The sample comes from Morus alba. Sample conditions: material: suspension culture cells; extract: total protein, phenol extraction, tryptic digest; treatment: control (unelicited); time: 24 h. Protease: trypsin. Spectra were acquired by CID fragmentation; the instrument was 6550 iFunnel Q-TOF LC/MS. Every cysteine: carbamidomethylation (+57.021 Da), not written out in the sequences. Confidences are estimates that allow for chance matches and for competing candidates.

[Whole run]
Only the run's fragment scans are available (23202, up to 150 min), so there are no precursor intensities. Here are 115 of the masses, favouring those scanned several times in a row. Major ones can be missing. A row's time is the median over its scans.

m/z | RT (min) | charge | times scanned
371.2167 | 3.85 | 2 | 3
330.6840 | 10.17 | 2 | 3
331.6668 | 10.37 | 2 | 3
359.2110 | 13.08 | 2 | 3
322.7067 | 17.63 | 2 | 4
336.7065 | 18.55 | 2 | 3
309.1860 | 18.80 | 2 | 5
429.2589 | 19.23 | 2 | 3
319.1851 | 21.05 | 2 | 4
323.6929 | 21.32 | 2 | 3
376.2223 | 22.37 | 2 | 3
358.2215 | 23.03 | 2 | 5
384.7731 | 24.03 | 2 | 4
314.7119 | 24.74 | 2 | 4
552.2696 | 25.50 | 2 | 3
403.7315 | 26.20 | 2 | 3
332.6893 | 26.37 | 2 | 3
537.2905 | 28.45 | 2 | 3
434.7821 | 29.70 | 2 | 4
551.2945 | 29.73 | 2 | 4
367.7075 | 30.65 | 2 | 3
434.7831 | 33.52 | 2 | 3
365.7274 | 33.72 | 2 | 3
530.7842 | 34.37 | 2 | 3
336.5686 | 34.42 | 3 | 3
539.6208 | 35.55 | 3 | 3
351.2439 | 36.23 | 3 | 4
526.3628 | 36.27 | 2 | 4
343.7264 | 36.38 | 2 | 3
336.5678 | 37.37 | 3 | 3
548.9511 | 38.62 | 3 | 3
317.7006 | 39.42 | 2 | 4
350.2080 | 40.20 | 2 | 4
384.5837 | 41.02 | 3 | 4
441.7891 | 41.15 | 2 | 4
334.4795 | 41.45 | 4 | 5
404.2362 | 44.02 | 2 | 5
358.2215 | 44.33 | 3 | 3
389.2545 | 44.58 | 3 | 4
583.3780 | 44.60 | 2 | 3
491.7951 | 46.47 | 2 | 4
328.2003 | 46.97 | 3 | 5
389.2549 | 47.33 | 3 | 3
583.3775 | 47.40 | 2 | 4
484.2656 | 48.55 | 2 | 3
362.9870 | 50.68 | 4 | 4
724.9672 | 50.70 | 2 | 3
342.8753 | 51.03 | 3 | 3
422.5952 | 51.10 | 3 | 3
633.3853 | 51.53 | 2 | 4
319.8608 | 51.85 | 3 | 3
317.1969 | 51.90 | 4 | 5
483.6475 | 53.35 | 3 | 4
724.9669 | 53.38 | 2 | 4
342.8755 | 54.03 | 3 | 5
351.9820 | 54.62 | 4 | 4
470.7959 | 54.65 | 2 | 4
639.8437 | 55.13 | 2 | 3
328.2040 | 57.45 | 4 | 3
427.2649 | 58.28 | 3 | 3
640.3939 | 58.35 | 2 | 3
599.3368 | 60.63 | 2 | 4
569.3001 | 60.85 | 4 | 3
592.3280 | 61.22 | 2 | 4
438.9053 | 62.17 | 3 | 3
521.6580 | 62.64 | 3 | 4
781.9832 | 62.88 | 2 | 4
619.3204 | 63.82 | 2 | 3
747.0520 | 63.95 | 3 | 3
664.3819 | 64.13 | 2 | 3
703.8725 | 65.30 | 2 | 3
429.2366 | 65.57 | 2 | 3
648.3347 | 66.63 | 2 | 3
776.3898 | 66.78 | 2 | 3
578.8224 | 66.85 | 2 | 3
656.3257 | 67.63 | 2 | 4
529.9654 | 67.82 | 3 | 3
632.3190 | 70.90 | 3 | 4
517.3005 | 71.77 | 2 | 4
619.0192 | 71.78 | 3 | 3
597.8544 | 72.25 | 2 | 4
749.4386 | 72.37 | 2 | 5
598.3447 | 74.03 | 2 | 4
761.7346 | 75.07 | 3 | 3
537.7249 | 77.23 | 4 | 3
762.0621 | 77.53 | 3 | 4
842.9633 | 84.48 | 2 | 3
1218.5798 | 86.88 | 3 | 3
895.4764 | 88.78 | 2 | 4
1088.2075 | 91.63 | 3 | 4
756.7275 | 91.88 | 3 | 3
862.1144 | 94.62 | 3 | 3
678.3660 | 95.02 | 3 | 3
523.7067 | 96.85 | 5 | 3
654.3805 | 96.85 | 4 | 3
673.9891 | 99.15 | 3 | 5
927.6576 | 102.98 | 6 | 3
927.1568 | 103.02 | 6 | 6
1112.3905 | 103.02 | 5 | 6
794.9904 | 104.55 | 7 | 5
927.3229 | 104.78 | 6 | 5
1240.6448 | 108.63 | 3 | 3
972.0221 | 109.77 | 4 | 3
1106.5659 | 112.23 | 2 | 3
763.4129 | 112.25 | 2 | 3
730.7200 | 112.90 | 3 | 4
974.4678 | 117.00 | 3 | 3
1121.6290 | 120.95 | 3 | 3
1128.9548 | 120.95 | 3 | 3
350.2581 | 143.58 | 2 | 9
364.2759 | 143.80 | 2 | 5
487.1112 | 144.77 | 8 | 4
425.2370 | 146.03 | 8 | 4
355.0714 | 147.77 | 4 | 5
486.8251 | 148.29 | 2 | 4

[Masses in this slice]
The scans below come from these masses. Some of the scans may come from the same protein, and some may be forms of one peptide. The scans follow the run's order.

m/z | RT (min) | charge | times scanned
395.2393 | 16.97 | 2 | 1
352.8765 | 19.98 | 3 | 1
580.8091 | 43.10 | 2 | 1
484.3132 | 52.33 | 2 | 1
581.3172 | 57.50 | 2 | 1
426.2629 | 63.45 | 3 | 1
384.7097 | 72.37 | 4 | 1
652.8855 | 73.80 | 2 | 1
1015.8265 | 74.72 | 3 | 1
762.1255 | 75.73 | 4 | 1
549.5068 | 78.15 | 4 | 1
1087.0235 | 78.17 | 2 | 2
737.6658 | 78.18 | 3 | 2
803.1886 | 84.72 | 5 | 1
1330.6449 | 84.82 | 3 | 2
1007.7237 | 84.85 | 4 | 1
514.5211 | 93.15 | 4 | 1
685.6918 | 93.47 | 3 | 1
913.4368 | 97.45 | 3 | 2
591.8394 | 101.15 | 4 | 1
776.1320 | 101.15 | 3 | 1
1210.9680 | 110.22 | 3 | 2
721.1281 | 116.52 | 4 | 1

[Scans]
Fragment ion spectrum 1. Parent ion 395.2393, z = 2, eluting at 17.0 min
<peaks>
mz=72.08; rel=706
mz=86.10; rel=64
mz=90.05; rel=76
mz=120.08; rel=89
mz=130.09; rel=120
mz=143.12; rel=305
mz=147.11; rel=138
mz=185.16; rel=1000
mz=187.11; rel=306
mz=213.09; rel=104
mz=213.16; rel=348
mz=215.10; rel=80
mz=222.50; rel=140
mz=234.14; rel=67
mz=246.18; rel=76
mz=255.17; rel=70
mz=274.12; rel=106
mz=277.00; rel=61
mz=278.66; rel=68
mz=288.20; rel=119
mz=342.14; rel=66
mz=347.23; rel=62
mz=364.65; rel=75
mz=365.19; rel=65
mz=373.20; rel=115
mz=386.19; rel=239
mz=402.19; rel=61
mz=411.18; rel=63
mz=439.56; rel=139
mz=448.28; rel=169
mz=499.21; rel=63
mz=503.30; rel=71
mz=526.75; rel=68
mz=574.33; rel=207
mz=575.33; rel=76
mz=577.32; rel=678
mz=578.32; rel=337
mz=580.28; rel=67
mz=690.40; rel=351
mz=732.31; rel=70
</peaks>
Fragment ions: y1 +K 147.11 | y2 +V 246.18 | y3 +T 347.23 | y4 +T 448.28 | y5 +E 577.32 | y6 +L 690.40 | b2 +VL 213.16 | y1-NH3 130.09 | a2 185.16 | immonium V 72.08 | immonium L/I 86.10
Putative peptide: VLETTVK, probability 0.99
Source protein: 11S seed storage protein (L484_010853, W9SME0, Morus notabilis)

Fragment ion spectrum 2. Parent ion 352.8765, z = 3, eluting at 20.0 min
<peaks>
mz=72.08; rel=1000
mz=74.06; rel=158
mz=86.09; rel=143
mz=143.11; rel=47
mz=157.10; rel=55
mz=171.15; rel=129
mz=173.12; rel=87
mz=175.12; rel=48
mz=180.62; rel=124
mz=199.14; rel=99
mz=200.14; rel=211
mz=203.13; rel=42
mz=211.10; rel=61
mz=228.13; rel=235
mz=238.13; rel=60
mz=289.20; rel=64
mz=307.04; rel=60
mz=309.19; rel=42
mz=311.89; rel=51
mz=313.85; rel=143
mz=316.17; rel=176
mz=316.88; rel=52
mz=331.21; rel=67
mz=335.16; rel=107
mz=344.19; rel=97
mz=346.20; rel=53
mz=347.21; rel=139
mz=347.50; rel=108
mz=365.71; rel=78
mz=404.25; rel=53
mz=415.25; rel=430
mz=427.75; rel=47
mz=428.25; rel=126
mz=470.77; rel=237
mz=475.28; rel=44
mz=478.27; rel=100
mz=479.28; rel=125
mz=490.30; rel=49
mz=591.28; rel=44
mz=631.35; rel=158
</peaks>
Fragment ions: y1 +R 175.12 | y3++ +GK 180.62 | y4++ +D 238.13 | y6 +GV 631.35 | y6++ 316.17 | y7++ +V 365.71 | y8++ +V 415.25 | y9++ +Q 479.28 | b2 +VQ 228.13 | y9-NH3++ 470.77 | b3-H2O 309.19 | a2 200.14 | p-NH3+++ 347.21 | internal VG 157.10 | immonium V 72.08
Putative peptide: VQVVGVDGKR, probability 0.99
Source protein: 11S seed storage protein (L484_010853, W9SME0, Morus notabilis)

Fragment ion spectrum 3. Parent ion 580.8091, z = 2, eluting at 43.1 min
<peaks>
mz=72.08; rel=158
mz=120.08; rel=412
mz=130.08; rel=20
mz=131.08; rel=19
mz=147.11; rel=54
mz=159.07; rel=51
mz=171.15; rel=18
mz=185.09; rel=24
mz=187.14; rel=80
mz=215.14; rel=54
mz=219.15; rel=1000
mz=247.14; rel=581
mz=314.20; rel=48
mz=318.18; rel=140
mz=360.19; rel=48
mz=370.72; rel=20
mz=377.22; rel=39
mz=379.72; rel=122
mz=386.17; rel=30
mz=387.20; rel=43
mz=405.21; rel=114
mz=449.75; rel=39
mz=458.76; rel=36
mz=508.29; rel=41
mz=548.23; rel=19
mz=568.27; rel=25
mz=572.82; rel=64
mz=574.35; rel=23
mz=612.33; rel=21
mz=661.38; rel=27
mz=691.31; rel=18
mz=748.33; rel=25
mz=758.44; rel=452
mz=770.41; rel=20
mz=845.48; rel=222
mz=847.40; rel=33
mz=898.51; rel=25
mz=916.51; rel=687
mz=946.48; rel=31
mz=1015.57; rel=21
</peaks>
Fragment ions: y6 691.31 | y7 +G 748.33 | y8 +V 847.40 | y9 +V 946.48 | b2 +TI 215.14 | b3 +V 314.20 | a2 187.14 | immonium V 72.08
Putative peptide: TIVVGGSEGWR, probability 0.90
Source protein: Phytocyanin domain-containing protein (L484_026102, W9R807, Morus notabilis)

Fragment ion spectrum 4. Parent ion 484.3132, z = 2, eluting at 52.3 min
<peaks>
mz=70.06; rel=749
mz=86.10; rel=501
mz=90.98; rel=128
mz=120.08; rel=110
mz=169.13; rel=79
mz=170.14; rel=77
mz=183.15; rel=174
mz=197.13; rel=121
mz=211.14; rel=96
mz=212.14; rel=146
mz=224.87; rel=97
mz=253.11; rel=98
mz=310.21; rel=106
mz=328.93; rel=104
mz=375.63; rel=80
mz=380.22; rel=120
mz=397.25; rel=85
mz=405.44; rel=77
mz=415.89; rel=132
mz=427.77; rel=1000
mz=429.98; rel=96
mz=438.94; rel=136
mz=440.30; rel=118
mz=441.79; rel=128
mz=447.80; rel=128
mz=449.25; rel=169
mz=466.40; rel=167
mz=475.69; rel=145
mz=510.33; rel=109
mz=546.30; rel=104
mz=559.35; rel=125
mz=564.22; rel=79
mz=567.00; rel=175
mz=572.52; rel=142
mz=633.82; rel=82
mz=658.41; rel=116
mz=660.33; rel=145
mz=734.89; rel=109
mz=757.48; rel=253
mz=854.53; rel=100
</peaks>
Fragment ions: y5 559.35 | y6 +V 658.41 | y7 +V 757.48 | y8 +P 854.53 | y8++ 427.77 | b2 +LP 211.14 | b3 +V 310.21 | b5 +VT 510.33 | a2 183.15 | internal PV-CO 169.13 | internal PV 197.13 | immonium P 70.06 | immonium L/I 86.10
Putative peptide: LPVVTPLTK, probability 0.98
Source protein: a variant or close relative of 26S proteasome regulatory subunit 4-B-like protein (L484_015161, W9SS15, Morus notabilis)

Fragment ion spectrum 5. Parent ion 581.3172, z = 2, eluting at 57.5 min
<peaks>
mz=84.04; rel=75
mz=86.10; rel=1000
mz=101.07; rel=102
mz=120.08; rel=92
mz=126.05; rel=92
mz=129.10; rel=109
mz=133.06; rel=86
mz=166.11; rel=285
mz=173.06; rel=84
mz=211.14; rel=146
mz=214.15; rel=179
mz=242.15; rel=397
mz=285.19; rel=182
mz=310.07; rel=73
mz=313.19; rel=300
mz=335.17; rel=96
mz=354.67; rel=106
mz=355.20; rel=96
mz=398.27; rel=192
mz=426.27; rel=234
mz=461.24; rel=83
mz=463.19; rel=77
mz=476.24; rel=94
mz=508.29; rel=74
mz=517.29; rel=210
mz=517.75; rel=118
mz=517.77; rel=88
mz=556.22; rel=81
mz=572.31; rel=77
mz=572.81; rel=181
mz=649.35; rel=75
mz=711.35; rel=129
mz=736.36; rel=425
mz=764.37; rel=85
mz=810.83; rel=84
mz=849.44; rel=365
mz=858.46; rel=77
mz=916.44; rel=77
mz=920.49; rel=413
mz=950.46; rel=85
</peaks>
Fragment ions: y6 736.36 | y7 +L 849.44 | y8 +A 920.49 | y9++ +I 517.29 | b3 +AGI 242.15 | b4 +A 313.19 | b5 +L 426.27 | b9 916.44 | y1-H2O 129.10 | y9-H2O++ 508.29 | a2 101.07 | a3 214.15 | a5 398.27 | p-H2O++ 572.31 | p-NH3++ 572.81 | immonium L/I 86.10 | immonium F 120.08
Putative peptide: AGIALNS[Formyl]NFVK, probability 0.85
Source protein: Glyceraldehyde-3-phosphate dehydrogenase (L484_006727, W9RTC6, Morus notabilis)

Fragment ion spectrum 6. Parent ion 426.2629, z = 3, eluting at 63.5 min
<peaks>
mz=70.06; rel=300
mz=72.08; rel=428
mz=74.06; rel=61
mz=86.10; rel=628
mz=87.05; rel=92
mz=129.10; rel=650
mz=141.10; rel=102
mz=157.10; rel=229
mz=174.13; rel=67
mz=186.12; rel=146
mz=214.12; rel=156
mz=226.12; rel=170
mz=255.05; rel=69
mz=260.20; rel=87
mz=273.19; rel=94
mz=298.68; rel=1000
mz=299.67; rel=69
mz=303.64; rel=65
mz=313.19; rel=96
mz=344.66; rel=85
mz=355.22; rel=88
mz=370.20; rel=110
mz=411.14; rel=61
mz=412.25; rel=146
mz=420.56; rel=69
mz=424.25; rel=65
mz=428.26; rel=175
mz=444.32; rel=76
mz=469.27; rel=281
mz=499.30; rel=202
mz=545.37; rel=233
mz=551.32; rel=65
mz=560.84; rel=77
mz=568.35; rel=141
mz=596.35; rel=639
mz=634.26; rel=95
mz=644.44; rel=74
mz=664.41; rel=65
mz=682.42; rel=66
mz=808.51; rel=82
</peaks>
Fragment ions: y3++ +VPR 186.12 | y4 +G 428.26 | y5 +A 499.30 | y6 +P 596.35 | y6++ 298.68 | y7++ +I 355.22 | y8 +V 808.51 | y11++ +NVV 560.84 | b2 +GV 157.10 | b4 +NV 370.20 | b5 +V 469.27 | b6 +V 568.35 | b6-NH3 551.32 | b7-NH3 664.41 | a2 129.10 | internal VN 214.12 | internal VNV 313.19 | internal VNVV 412.25 | immonium P 70.06 | immonium V 72.08 | immonium L/I 86.10
Putative peptide: GVNVVVIPAGVPR, probability 0.99
Source protein: Malate dehydrogenase (L484_015952, W9QNR6, Morus notabilis)

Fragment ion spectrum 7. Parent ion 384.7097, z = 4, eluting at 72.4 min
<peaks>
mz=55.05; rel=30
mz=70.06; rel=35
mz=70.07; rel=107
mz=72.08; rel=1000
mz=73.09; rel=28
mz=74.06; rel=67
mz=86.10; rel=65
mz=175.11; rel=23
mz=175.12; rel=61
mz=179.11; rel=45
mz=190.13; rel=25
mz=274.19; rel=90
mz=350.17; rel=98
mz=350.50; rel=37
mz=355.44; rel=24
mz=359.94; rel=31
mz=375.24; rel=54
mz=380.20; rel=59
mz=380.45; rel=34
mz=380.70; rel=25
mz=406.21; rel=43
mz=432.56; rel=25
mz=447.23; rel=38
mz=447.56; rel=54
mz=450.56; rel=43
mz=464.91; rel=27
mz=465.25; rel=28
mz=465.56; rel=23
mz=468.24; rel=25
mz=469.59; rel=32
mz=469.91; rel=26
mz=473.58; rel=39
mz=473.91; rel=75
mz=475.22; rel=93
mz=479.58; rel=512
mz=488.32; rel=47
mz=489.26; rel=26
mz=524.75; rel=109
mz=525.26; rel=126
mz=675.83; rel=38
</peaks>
Fragment ions: y1 +R 175.12 | y2 +V 274.19 | y3 +T 375.24 | y4 +L 488.32 | y3-H2O++ 179.11 | p-H2O++++ 380.20 | p-NH3++++ 380.45 | immonium P 70.07 | immonium V 72.08 | immonium T 74.06 | immonium L/I 86.10 | p-NH3++++ isotope 380.70
Putative peptide: VPTVNVSVVDLTVR plus a calcium ion in place of two protons (+37.947 Da), site not determined, probability 0.40
Source protein: a variant or close relative of Glyceraldehyde-3-phosphate dehydrogenase (L484_006727, W9RTC6, Morus notabilis), if the peptide is right

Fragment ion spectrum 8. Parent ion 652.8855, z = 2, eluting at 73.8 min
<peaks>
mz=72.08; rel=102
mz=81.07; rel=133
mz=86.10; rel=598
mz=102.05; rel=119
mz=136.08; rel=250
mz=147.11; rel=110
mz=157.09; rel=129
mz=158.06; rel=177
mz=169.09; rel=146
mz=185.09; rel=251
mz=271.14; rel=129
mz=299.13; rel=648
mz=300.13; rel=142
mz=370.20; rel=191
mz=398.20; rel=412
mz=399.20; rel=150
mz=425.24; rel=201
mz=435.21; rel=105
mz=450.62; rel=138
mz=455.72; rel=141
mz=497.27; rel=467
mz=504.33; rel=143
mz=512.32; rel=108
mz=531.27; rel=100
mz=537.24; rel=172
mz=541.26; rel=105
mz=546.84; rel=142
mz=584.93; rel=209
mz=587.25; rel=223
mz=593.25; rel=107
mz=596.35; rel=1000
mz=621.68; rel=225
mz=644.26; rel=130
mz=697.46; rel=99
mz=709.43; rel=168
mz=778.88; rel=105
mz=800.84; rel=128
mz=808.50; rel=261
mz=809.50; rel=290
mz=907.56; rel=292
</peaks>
Fragment ions: y6 596.35 | y8 +VI 808.50 | y9 +V 907.56 | b2 +[Formyl]-GV 185.09 | b3 +N 299.13 | b4 +V 398.20 | b5 +V 497.27 | b7 +VI 709.43 | a2 157.09 | a3 271.14 | immonium V 72.08 | immonium L/I 86.10
Putative peptide: [Formyl]-GVNVVVIPAGVPR, probability 0.40
Source protein: Malate dehydrogenase (L484_015952, W9QNR6, Morus notabilis), if the peptide is right

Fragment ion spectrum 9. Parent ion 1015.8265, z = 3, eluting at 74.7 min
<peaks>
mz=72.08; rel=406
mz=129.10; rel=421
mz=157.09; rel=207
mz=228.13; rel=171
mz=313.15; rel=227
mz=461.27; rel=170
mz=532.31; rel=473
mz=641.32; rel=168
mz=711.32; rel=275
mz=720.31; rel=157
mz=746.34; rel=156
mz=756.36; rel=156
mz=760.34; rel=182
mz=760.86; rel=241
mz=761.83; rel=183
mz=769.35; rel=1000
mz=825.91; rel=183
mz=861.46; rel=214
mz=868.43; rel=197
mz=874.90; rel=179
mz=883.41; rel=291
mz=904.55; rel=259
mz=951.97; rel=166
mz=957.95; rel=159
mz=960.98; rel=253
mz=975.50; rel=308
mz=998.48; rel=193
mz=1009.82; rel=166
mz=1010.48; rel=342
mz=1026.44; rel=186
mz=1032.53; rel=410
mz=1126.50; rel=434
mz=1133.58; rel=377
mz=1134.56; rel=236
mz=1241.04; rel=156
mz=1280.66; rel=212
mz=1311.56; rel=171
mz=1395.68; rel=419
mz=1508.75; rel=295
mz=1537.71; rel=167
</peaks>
Fragment ions: y4 461.27 | y5 +A 532.31 | y8 +SEL 861.46 | y9 +N 975.50 | y10 +G 1032.53 | y11 +T 1133.58 | y12 +F 1280.66 | y13 +D 1395.68 | y14 +L 1508.75 | y16++ +QV 868.43 | b2 +GV 157.09 | b3 +A 228.13 | b11 1126.50 | b15 1537.71 | b15++ 769.35 | b16++ +L 825.91 | b17++ +D 883.41 | y18-NH3++ 951.97 | b14-NH3++ 711.32 | b15-H2O++ 760.34 | b15-NH3++ 760.86 | b17-NH3++ 874.90 | b19-H2O++ 998.48 | a2 129.10 | p-H2O+++ 1009.82 | internal NTP 313.15 | immonium V 72.08
Putative peptide: GVAADLSHCNTPSQVLDFTGNSELANSLK, probability 0.90
Source protein: Malate dehydrogenase (L484_015952, W9QNR6, Morus notabilis)

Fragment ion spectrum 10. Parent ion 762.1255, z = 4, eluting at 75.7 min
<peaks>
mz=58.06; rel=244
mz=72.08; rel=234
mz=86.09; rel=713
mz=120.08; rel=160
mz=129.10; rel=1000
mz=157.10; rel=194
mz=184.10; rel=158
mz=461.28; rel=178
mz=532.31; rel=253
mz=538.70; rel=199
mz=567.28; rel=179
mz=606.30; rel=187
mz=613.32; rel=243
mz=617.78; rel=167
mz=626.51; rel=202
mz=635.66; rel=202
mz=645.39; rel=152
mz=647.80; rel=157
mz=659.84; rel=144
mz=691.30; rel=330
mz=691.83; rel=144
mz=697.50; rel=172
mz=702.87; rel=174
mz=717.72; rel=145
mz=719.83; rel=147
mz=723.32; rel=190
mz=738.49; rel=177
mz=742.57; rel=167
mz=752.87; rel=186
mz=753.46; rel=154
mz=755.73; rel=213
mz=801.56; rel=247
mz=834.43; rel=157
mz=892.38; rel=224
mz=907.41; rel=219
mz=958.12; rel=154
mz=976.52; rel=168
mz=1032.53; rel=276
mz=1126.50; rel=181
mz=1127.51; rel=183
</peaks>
The same neutral mass as scan 9, in a different charge state. Recurring here: that scan's b2, b11, y4, y5 and y10.
Fragment ions: y4 461.28 | y5 +A 532.31 | y6 +L 645.39 | y10 1032.53 | b2 +GV 157.10 | b11 1126.50 | b14++ +PSQ 719.83 | b22-H2O++ 1127.51 | a2 129.10 | immonium V 72.08
Putative peptide: GVAADLSHCNTPSQVLDFTGNSELANSLK, probability 0.90
Source protein: Malate dehydrogenase (L484_015952, W9QNR6, Morus notabilis)

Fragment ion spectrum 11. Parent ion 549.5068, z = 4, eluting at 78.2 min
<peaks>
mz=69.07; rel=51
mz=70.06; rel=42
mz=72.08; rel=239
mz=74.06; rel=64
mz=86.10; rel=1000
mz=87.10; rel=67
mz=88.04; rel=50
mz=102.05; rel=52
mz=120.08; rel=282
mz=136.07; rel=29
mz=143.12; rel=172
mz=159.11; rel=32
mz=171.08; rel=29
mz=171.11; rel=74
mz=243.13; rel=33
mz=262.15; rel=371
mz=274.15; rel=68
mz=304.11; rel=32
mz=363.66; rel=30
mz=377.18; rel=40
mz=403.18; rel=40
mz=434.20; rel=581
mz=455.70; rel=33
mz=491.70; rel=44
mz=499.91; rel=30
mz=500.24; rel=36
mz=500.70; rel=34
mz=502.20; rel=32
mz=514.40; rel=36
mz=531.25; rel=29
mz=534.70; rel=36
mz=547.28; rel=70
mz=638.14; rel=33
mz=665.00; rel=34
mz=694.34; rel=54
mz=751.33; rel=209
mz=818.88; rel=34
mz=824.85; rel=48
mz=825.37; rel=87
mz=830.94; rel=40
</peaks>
Fragment ions: y2 +SR 262.15 | y3 +D 377.18 | y4 +G 434.20 | y5 +I 547.28 | y5++ 274.15 | b2 +GI 171.11 | a2 143.12 | internal VSTD 403.18 | immonium V 72.08 | immonium T 74.06 | immonium L/I 86.10 | immonium D 88.04 | immonium F 120.08 | immonium Y 136.07 | immonium L/I isotope 87.10
Putative peptide: GILGYTEEDVVSTDFIGDSR + a sodium ion in place of a proton (+21.982 Da) (site open), probability 0.40
Source protein: a variant or close relative of Glyceraldehyde-3-phosphate dehydrogenase (L484_006727, W9RTC6, Morus notabilis), if the peptide is right

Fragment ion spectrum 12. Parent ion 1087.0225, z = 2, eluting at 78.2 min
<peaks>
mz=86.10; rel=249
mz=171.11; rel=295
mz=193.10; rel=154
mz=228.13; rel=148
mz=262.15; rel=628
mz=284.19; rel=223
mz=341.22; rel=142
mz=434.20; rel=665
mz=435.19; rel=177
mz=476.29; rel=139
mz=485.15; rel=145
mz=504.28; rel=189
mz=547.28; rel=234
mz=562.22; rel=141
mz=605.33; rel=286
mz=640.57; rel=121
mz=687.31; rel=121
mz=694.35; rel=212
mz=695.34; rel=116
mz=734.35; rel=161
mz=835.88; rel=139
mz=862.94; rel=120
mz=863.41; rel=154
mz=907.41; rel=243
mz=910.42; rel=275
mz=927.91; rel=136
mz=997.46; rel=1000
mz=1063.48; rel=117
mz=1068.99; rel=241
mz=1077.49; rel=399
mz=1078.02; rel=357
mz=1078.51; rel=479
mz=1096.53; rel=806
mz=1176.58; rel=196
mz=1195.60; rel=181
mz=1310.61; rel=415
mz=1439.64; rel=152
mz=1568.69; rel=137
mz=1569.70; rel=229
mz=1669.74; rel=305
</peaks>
Fragment ions: y2 +SR 262.15 | y4 +GD 434.20 | y5 +I 547.28 | y6 +F 694.35 | y8 +TD 910.42 | y9 +S 997.46 | y10 +V 1096.53 | y11 +V 1195.60 | y12 +D 1310.61 | y13 +E 1439.64 | y14 +E 1568.69 | y15 +T 1669.74 | b2 +GI 171.11 | b3 +L 284.19 | b4 +G 341.22 | b5 +Y 504.28 | b6 +T 605.33 | b8 +EE 863.41 | b10 +DV 1077.49 | b11 +V 1176.58 | p-H2O++ 1078.02 | p-NH3++ 1078.51 | immonium L/I 86.10 | y14 isotope 1569.70
Putative peptide: GILGYTEEDVVSTDFIGDSR, probability 0.99
Source protein: a variant or close relative of Glyceraldehyde-3-phosphate dehydrogenase (L484_006727, W9RTC6, Morus notabilis)

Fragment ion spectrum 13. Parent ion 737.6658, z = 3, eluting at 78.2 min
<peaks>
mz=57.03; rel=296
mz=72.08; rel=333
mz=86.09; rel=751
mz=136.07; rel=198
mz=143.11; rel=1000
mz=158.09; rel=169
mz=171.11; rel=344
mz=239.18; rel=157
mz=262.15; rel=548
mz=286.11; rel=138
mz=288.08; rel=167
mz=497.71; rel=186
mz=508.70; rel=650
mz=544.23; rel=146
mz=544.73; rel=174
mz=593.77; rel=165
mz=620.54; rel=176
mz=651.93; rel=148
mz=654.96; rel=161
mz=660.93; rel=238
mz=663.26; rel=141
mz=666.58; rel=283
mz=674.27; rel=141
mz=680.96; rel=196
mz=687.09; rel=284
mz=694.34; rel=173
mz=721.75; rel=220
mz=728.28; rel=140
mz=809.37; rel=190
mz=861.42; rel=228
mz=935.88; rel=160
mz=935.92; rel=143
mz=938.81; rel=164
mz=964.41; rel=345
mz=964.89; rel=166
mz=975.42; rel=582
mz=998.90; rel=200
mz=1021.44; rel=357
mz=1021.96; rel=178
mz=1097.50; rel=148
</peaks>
Fragment ions: y2 +SR 262.15 | y6 694.34 | y7 +D 809.37 | y16++ 935.88 | b2 +GI 171.11 | y1-NH3 158.09 | a2 143.11 | immonium V 72.08 | immonium L/I 86.09 | immonium Y 136.07
Putative peptide: GILGYTEEDVVSTDFIGDSR + a calcium ion in place of two protons (+37.947 Da) (site open), probability 0.40
Source protein: a variant or close relative of Glyceraldehyde-3-phosphate dehydrogenase (L484_006727, W9RTC6, Morus notabilis), if the peptide is right

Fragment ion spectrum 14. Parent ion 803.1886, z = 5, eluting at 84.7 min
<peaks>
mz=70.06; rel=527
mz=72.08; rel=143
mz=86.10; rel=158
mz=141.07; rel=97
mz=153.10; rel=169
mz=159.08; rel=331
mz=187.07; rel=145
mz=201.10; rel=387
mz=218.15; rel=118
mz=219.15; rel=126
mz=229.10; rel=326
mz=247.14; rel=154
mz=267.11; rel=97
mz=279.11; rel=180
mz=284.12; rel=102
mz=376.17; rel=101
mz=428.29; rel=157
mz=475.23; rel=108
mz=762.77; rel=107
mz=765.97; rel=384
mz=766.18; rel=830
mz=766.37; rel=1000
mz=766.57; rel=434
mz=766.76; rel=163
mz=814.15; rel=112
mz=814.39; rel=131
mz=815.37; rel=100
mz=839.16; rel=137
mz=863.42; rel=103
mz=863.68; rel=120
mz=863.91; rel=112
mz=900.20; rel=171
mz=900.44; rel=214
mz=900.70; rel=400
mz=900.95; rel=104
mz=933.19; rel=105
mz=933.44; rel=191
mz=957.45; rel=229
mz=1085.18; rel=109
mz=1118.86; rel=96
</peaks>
Fragment ions: y2 +AK 218.15 | y4 +PL 428.29 | y34^5 765.97 | b2 +DA 187.07 | b3 +P 284.12 | a2 159.08 | immonium P 70.06 | immonium V 72.08 | immonium L/I 86.10 | y34^5 isotope 766.18 | y34^5 2nd isotope 766.37 | y34^5 3rd isotope 766.57
Putative peptide: DAPMFVVGVNEHEYKPELDIVSNASCTTNCLAPLAK with a sodium ion in place of a proton (+21.982 Da); the site is not settled, probability 0.40
Source protein: Glyceraldehyde-3-phosphate dehydrogenase (L484_006727, W9RTC6, Morus notabilis), if the peptide is right

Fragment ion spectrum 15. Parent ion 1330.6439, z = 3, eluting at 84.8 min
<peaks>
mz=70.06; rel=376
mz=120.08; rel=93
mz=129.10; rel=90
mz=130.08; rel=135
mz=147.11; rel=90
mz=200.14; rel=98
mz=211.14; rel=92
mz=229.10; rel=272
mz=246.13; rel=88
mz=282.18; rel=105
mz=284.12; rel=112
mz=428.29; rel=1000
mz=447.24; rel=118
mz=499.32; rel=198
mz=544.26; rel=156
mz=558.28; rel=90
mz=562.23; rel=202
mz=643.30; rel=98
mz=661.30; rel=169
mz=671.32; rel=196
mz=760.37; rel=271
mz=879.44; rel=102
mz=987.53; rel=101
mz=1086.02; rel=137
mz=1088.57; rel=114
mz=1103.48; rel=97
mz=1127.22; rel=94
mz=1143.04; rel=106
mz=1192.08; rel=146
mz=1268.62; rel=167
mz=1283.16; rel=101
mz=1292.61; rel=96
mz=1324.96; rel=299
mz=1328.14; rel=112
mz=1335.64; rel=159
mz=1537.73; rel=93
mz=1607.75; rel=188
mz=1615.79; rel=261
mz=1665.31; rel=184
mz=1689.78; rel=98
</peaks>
Fragment ions: y1 +K 147.11 | y4 +PLA 428.29 | y5 +A 499.32 | y9 987.53 | y10 +T 1088.57 | y12 +SC 1335.64 | y15 +SNA 1607.75 | y27++ 1537.73 | y29++ +GV 1615.79 | y30++ +V 1665.31 | y34+++ 1268.62 | b3 +DAP 284.12 | b5 +MF 562.23 | b6 +V 661.30 | b7 +V 760.37 | b19++ 1086.02 | b21++ +IV 1192.08 | b23++ +SN 1292.61 | b24++ +A 1328.14 | b30++ 1689.78 | y1-H2O 129.10 | y1-NH3 130.08 | y2-H2O 200.14 | p-NH3+++ 1324.96 | internal PM 229.10 | internal LAP 282.18 | immonium P 70.06 | immonium F 120.08
Putative peptide: DAPMFVVGVNEHEYKPELDIVSNASCTTNCLAPLAK, probability 0.90
Source protein: Glyceraldehyde-3-phosphate dehydrogenase (L484_006727, W9RTC6, Morus notabilis)

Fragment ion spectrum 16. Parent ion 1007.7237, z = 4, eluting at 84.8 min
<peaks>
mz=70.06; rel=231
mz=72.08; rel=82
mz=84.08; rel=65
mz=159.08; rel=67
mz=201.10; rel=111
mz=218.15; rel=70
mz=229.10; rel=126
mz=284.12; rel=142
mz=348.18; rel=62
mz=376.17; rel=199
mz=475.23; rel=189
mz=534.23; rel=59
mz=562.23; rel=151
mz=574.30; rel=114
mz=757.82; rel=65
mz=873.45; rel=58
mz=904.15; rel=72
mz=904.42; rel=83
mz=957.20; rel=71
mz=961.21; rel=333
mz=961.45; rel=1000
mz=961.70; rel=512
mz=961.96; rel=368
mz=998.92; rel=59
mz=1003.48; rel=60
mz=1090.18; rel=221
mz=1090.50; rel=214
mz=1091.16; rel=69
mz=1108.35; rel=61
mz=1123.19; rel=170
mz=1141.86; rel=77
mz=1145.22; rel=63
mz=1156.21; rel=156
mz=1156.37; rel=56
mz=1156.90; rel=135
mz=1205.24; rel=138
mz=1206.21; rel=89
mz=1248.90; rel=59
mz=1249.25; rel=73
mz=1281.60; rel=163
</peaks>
Fragment ions: y2 +AK 218.15 | y29+++ 1090.18 | y30+++ +V 1123.19 | y31+++ +V 1156.21 | y32+++ +F 1205.24 | y33+++ +M 1248.90 | b3 +DAP 284.12 | b5 +MF 562.23 | a2 159.08 | p-NH3++++ 1003.48 | internal PMF 376.17 | internal PMFV 475.23 | internal PMFVV 574.30 | immonium P 70.06 | immonium V 72.08
Putative peptide: DAPMFVVGVNEHEYKPELDIVSNASCTTNCLAPLAK with a potassium ion in place of a proton (+37.956 Da); the site is not settled, probability 0.40
Source protein: Glyceraldehyde-3-phosphate dehydrogenase (L484_006727, W9RTC6, Morus notabilis), if the peptide is right

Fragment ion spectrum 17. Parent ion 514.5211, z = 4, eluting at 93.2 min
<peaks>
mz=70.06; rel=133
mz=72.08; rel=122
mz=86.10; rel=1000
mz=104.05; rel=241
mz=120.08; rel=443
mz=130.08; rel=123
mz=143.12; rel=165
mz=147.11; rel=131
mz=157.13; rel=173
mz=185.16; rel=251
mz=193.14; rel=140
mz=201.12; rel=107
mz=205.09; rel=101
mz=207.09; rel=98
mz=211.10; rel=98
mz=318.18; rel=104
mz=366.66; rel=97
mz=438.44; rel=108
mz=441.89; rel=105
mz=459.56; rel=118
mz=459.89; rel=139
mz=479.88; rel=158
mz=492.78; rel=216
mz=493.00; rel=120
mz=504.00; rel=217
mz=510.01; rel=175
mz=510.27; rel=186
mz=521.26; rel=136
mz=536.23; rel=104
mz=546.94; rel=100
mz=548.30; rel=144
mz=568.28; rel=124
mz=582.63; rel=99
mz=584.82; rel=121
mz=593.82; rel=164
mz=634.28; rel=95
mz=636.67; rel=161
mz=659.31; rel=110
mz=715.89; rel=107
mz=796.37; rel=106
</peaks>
Fragment ions: y1 +K 147.11 | y5 548.30 | y9++ 492.78 | y11++ +TT 593.82 | y13++ +LM 715.89 | y15+++ +E[Cation:Na]G 546.94 | y18+++ +GIV 636.67 | b2 +FG 205.09 | b3 +I 318.18 | b5 +VE[Cation:Na] 568.28 | y11-H2O++ 584.82 | p-H2O++++ 510.01 | p-NH3++++ 510.27 | immonium V 72.08 | immonium L/I 86.10 | immonium M 104.05 | immonium F 120.08
Putative peptide: FGIVEGLMTTVHSITATQK with a sodium ion in place of a proton (+21.982 Da); the site is not settled, probability 0.90
Source protein: Glyceraldehyde-3-phosphate dehydrogenase (L484_006727, W9RTC6, Morus notabilis)

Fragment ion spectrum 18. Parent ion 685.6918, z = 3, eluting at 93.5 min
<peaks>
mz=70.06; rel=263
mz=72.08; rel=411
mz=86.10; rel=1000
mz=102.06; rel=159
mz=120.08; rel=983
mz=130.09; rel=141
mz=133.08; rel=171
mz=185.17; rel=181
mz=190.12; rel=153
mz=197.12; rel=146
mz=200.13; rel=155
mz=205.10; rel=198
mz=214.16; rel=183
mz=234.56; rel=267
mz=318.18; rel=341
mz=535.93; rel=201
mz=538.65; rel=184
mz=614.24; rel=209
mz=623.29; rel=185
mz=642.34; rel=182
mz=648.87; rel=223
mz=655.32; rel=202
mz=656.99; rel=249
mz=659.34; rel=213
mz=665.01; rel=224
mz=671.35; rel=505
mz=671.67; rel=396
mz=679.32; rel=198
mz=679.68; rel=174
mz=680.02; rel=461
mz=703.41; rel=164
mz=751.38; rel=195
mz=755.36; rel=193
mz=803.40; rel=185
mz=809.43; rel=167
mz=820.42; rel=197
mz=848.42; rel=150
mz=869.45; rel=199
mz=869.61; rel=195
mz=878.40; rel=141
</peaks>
Fragment ions: no ion series assigned
Putative peptide: no reliable match

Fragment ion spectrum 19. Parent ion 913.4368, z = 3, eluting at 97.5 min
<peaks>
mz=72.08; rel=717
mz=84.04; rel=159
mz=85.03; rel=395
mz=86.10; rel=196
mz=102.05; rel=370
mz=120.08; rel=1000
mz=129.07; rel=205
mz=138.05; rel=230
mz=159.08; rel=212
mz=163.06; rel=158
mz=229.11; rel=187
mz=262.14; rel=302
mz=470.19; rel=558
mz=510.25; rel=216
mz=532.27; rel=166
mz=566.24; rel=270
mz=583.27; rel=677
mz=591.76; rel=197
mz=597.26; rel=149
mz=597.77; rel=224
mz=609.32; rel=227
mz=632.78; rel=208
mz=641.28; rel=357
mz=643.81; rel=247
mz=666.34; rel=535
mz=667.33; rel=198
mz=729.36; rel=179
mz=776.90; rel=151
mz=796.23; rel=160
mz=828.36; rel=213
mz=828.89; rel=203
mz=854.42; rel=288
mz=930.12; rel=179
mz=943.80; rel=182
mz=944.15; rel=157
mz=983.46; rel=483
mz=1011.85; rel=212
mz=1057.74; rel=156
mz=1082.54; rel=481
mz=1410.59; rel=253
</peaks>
Fragment ions: no ion series assigned
Putative peptide: unassigned

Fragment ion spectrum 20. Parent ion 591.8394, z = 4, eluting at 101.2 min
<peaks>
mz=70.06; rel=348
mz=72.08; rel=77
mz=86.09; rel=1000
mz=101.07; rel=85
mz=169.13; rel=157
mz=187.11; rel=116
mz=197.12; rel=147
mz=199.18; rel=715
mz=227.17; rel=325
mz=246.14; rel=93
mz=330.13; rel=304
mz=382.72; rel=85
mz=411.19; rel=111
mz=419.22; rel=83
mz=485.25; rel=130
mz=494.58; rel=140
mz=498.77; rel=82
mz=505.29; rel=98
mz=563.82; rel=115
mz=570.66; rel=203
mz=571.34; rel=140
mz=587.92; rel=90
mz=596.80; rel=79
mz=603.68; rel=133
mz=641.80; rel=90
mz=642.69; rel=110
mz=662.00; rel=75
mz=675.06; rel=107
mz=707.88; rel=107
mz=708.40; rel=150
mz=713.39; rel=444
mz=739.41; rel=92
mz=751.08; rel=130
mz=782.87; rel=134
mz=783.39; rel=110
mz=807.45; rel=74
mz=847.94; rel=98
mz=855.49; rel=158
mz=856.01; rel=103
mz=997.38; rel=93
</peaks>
Fragment ions: no ion series assigned
Putative peptide: not identified

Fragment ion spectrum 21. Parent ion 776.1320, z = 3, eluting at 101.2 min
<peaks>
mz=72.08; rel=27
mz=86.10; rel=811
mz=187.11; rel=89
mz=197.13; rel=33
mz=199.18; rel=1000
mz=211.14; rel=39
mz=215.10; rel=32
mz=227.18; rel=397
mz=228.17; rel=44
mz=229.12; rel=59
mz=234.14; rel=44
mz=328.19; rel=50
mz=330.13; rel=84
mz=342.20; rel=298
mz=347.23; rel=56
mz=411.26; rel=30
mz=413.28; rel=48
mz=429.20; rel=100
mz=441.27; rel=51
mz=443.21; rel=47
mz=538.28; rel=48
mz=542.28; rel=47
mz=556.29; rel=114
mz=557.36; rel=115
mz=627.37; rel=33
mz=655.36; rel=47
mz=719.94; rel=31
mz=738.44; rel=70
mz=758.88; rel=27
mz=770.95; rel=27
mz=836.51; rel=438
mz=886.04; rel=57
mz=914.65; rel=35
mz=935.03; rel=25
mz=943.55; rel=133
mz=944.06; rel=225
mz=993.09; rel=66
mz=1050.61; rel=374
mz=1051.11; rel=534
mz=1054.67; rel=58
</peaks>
Fragment ions: y2 +SK 234.14 | y3 +L 347.23 | y5 +PL 557.36 | y10 1054.67 | y15++ 738.44 | y17++ +PV 836.51 | y18++ +V 886.04 | y19++ +D 943.55 | y20++ +V 993.09 | y21++ +D 1050.61 | b2 +LI 227.18 | b3 +D 342.20 | b4 +V 441.27 | b5 +D 556.29 | b6 +V 655.36 | y19-NH3++ 935.03 | b5-H2O 538.28 | a2 199.18 | a4 413.28 | a6 627.37 | internal DV-CO 187.11 | internal VP 197.13 | internal LP 211.14 | internal DV 215.10 | internal ID 229.12 | internal IDV 328.19 | internal DVD 330.13 | internal PLLS 411.26 | internal DVDV 429.20 | internal IDVD 443.21 | immonium V 72.08 | immonium L/I 86.10 | y19++ isotope 944.06 | y21++ isotope 1051.11
Putative peptide: LIDVDVPVVGGHAGITILPLLSK, probability 0.90
Source protein: Malate dehydrogenase (L484_015952, W9QNR6, Morus notabilis)

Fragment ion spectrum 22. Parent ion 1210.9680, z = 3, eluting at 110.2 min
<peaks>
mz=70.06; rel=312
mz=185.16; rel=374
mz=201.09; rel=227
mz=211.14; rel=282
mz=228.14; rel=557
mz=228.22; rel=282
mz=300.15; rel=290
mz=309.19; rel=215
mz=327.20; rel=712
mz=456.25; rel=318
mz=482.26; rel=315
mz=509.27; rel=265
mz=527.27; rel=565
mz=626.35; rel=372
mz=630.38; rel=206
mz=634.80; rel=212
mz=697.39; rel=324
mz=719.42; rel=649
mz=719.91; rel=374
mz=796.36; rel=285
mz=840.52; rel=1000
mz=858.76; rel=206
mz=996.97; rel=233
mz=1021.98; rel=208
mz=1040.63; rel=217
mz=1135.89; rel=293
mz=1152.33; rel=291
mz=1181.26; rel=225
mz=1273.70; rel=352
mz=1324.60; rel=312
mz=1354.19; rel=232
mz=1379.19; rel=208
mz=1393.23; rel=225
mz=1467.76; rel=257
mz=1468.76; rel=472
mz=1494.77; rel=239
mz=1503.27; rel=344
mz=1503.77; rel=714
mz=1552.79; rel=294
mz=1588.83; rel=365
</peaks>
Fragment ions: y6 630.38 | y8 +PI 840.52 | y10 +TV 1040.63 | y14++ 719.42 | y27++ 1467.76 | y28++ +A 1503.27 | y29++ +V 1552.79 | b2 +NL 228.14 | b3 +V 327.20 | b4 +E 456.25 | b5 +A 527.27 | b6 +V 626.35 | b7 +A 697.39 | y28-NH3++ 1494.77 | b3-H2O 309.19 | b5-H2O 509.27 | internal EA 201.09 | internal PI 211.14 | internal PIAAE 482.26 | immonium P 70.06 | y28++ isotope 1503.77
Putative peptide: NLVEAVADNCPDAFIHIISNPVNSTVPIAAEVLK, probability 0.90
Source protein: Malate dehydrogenase (L484_015952, W9QNR6, Morus notabilis)

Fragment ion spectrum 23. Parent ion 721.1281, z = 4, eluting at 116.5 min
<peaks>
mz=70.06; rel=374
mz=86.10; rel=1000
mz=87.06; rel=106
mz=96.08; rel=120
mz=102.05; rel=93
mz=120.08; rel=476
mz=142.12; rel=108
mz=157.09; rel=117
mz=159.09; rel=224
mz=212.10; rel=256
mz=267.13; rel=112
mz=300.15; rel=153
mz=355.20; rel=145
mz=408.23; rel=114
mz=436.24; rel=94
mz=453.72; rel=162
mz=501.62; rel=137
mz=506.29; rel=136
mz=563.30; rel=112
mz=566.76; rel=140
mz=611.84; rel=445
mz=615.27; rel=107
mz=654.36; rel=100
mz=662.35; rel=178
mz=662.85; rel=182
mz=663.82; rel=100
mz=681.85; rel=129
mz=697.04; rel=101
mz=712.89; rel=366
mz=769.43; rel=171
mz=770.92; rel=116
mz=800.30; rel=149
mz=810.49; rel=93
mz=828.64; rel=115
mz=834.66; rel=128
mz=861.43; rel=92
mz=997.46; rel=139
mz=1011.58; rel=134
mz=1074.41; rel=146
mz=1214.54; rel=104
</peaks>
Fragment ions: y6 654.36 | y9 +PIF 1011.58 | y9++ 506.29 | y11++ +PN 611.84 | y11+++ 408.23 | y12++ +T 662.35 | y13++ +T 712.89 | y14++ +I 769.43 | b3 +IAD 300.15 | b9 997.46 | internal PN 212.10 | immonium P 70.06 | immonium L/I 86.10 | immonium N 87.06 | immonium F 120.08 | immonium W 159.09 | y12++ isotope 662.85
Putative peptide: IADPDGLEWFSIITTPNPIFTHLAGR, probability 0.90
Source protein: 11S seed storage protein (L484_010853, W9SME0, Morus notabilis)

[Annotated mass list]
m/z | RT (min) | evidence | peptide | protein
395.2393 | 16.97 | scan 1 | VLETTVK | 11S seed storage protein (W9SME0)
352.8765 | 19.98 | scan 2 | VQVVGVDGKR | 11S seed storage protein (W9SME0)
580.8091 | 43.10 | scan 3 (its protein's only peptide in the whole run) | TIVVGGSEGWR | Phytocyanin domain-containing protein (W9R807) (rests on one peptide)
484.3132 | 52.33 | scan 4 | LPVVTPLTK | a variant or close relative of 26S proteasome regulatory subunit 4-B-like protein (W9SS15)
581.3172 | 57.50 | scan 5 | AGIALNS[Formyl]NFVK | Glyceraldehyde-3-phosphate dehydrogenase (W9RTC6)
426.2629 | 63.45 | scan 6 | GVNVVVIPAGVPR | Malate dehydrogenase (W9QNR6)
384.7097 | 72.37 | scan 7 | VPTVNVSVVDLTVR with a calcium ion in place of two protons (+37.947 Da); the site is not settled (only a guess) | a variant or close relative of Glyceraldehyde-3-phosphate dehydrogenase (W9RTC6), if the peptide is right
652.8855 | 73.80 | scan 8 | [Formyl]-GVNVVVIPAGVPR (only a guess) | Malate dehydrogenase (W9QNR6), if the peptide is right
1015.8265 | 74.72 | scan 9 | GVAADLSHCNTPSQVLDFTGNSELANSLK | Malate dehydrogenase (W9QNR6)
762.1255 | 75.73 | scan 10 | GVAADLSHCNTPSQVLDFTGNSELANSLK | Malate dehydrogenase (W9QNR6)
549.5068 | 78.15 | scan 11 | GILGYTEEDVVSTDFIGDSR + a sodium ion in place of a proton (+21.982 Da) (site open) (only a guess) | a variant or close relative of Glyceraldehyde-3-phosphate dehydrogenase (W9RTC6), if the peptide is right
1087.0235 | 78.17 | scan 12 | GILGYTEEDVVSTDFIGDSR | a variant or close relative of Glyceraldehyde-3-phosphate dehydrogenase (W9RTC6)
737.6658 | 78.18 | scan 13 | GILGYTEEDVVSTDFIGDSR with a calcium ion in place of two protons (+37.947 Da); the site is not settled (only a guess) | a variant or close relative of Glyceraldehyde-3-phosphate dehydrogenase (W9RTC6), if the peptide is right
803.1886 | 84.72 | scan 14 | DAPMFVVGVNEHEYKPELDIVSNASCTTNCLAPLAK with a sodium ion in place of a proton (+21.982 Da) (unlocalised) (only a guess) | Glyceraldehyde-3-phosphate dehydrogenase (W9RTC6), if the peptide is right
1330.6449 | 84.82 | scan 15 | DAPMFVVGVNEHEYKPELDIVSNASCTTNCLAPLAK | Glyceraldehyde-3-phosphate dehydrogenase (W9RTC6)
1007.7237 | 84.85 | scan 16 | DAPMFVVGVNEHEYKPELDIVSNASCTTNCLAPLAK, carrying a potassium ion in place of a proton (+37.956 Da) at an undetermined site (only a guess) | Glyceraldehyde-3-phosphate dehydrogenase (W9RTC6), if the peptide is right
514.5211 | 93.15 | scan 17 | FGIVEGLMTTVHSITATQK, carrying a sodium ion in place of a proton (+21.982 Da) at an undetermined site | Glyceraldehyde-3-phosphate dehydrogenase (W9RTC6)
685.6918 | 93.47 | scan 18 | unknown | -
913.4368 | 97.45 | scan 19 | unknown | -
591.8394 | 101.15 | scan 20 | unknown | -
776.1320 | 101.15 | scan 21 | LIDVDVPVVGGHAGITILPLLSK | Malate dehydrogenase (W9QNR6)
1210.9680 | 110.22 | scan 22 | NLVEAVADNCPDAFIHIISNPVNSTVPIAAEVLK | Malate dehydrogenase (W9QNR6)
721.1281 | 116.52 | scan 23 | IADPDGLEWFSIITTPNPIFTHLAGR | 11S seed storage protein (W9SME0)

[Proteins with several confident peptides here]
- Scans 1, 2 and 23: 3 peptides of 11S seed storage protein (L484_010853, W9SME0, Morus notabilis). These scans cover residues 258-274 and 290-315 of its 356 residues.
- Scans 5, 12, 15 and 17: 4 peptides of Glyceraldehyde-3-phosphate dehydrogenase (L484_006727, W9RTC6, Morus notabilis) or of its close relatives. Scans 7, 11, 13, 14 and 16 may belong here too.
- Scans 6, 9, 10, 21 and 22: 4 peptides of Malate dehydrogenase (L484_015952, W9QNR6, Morus notabilis). These scans cover residues 116-157, 176-209 and 242-264 of its 396 residues. Scan 8 may belong here too.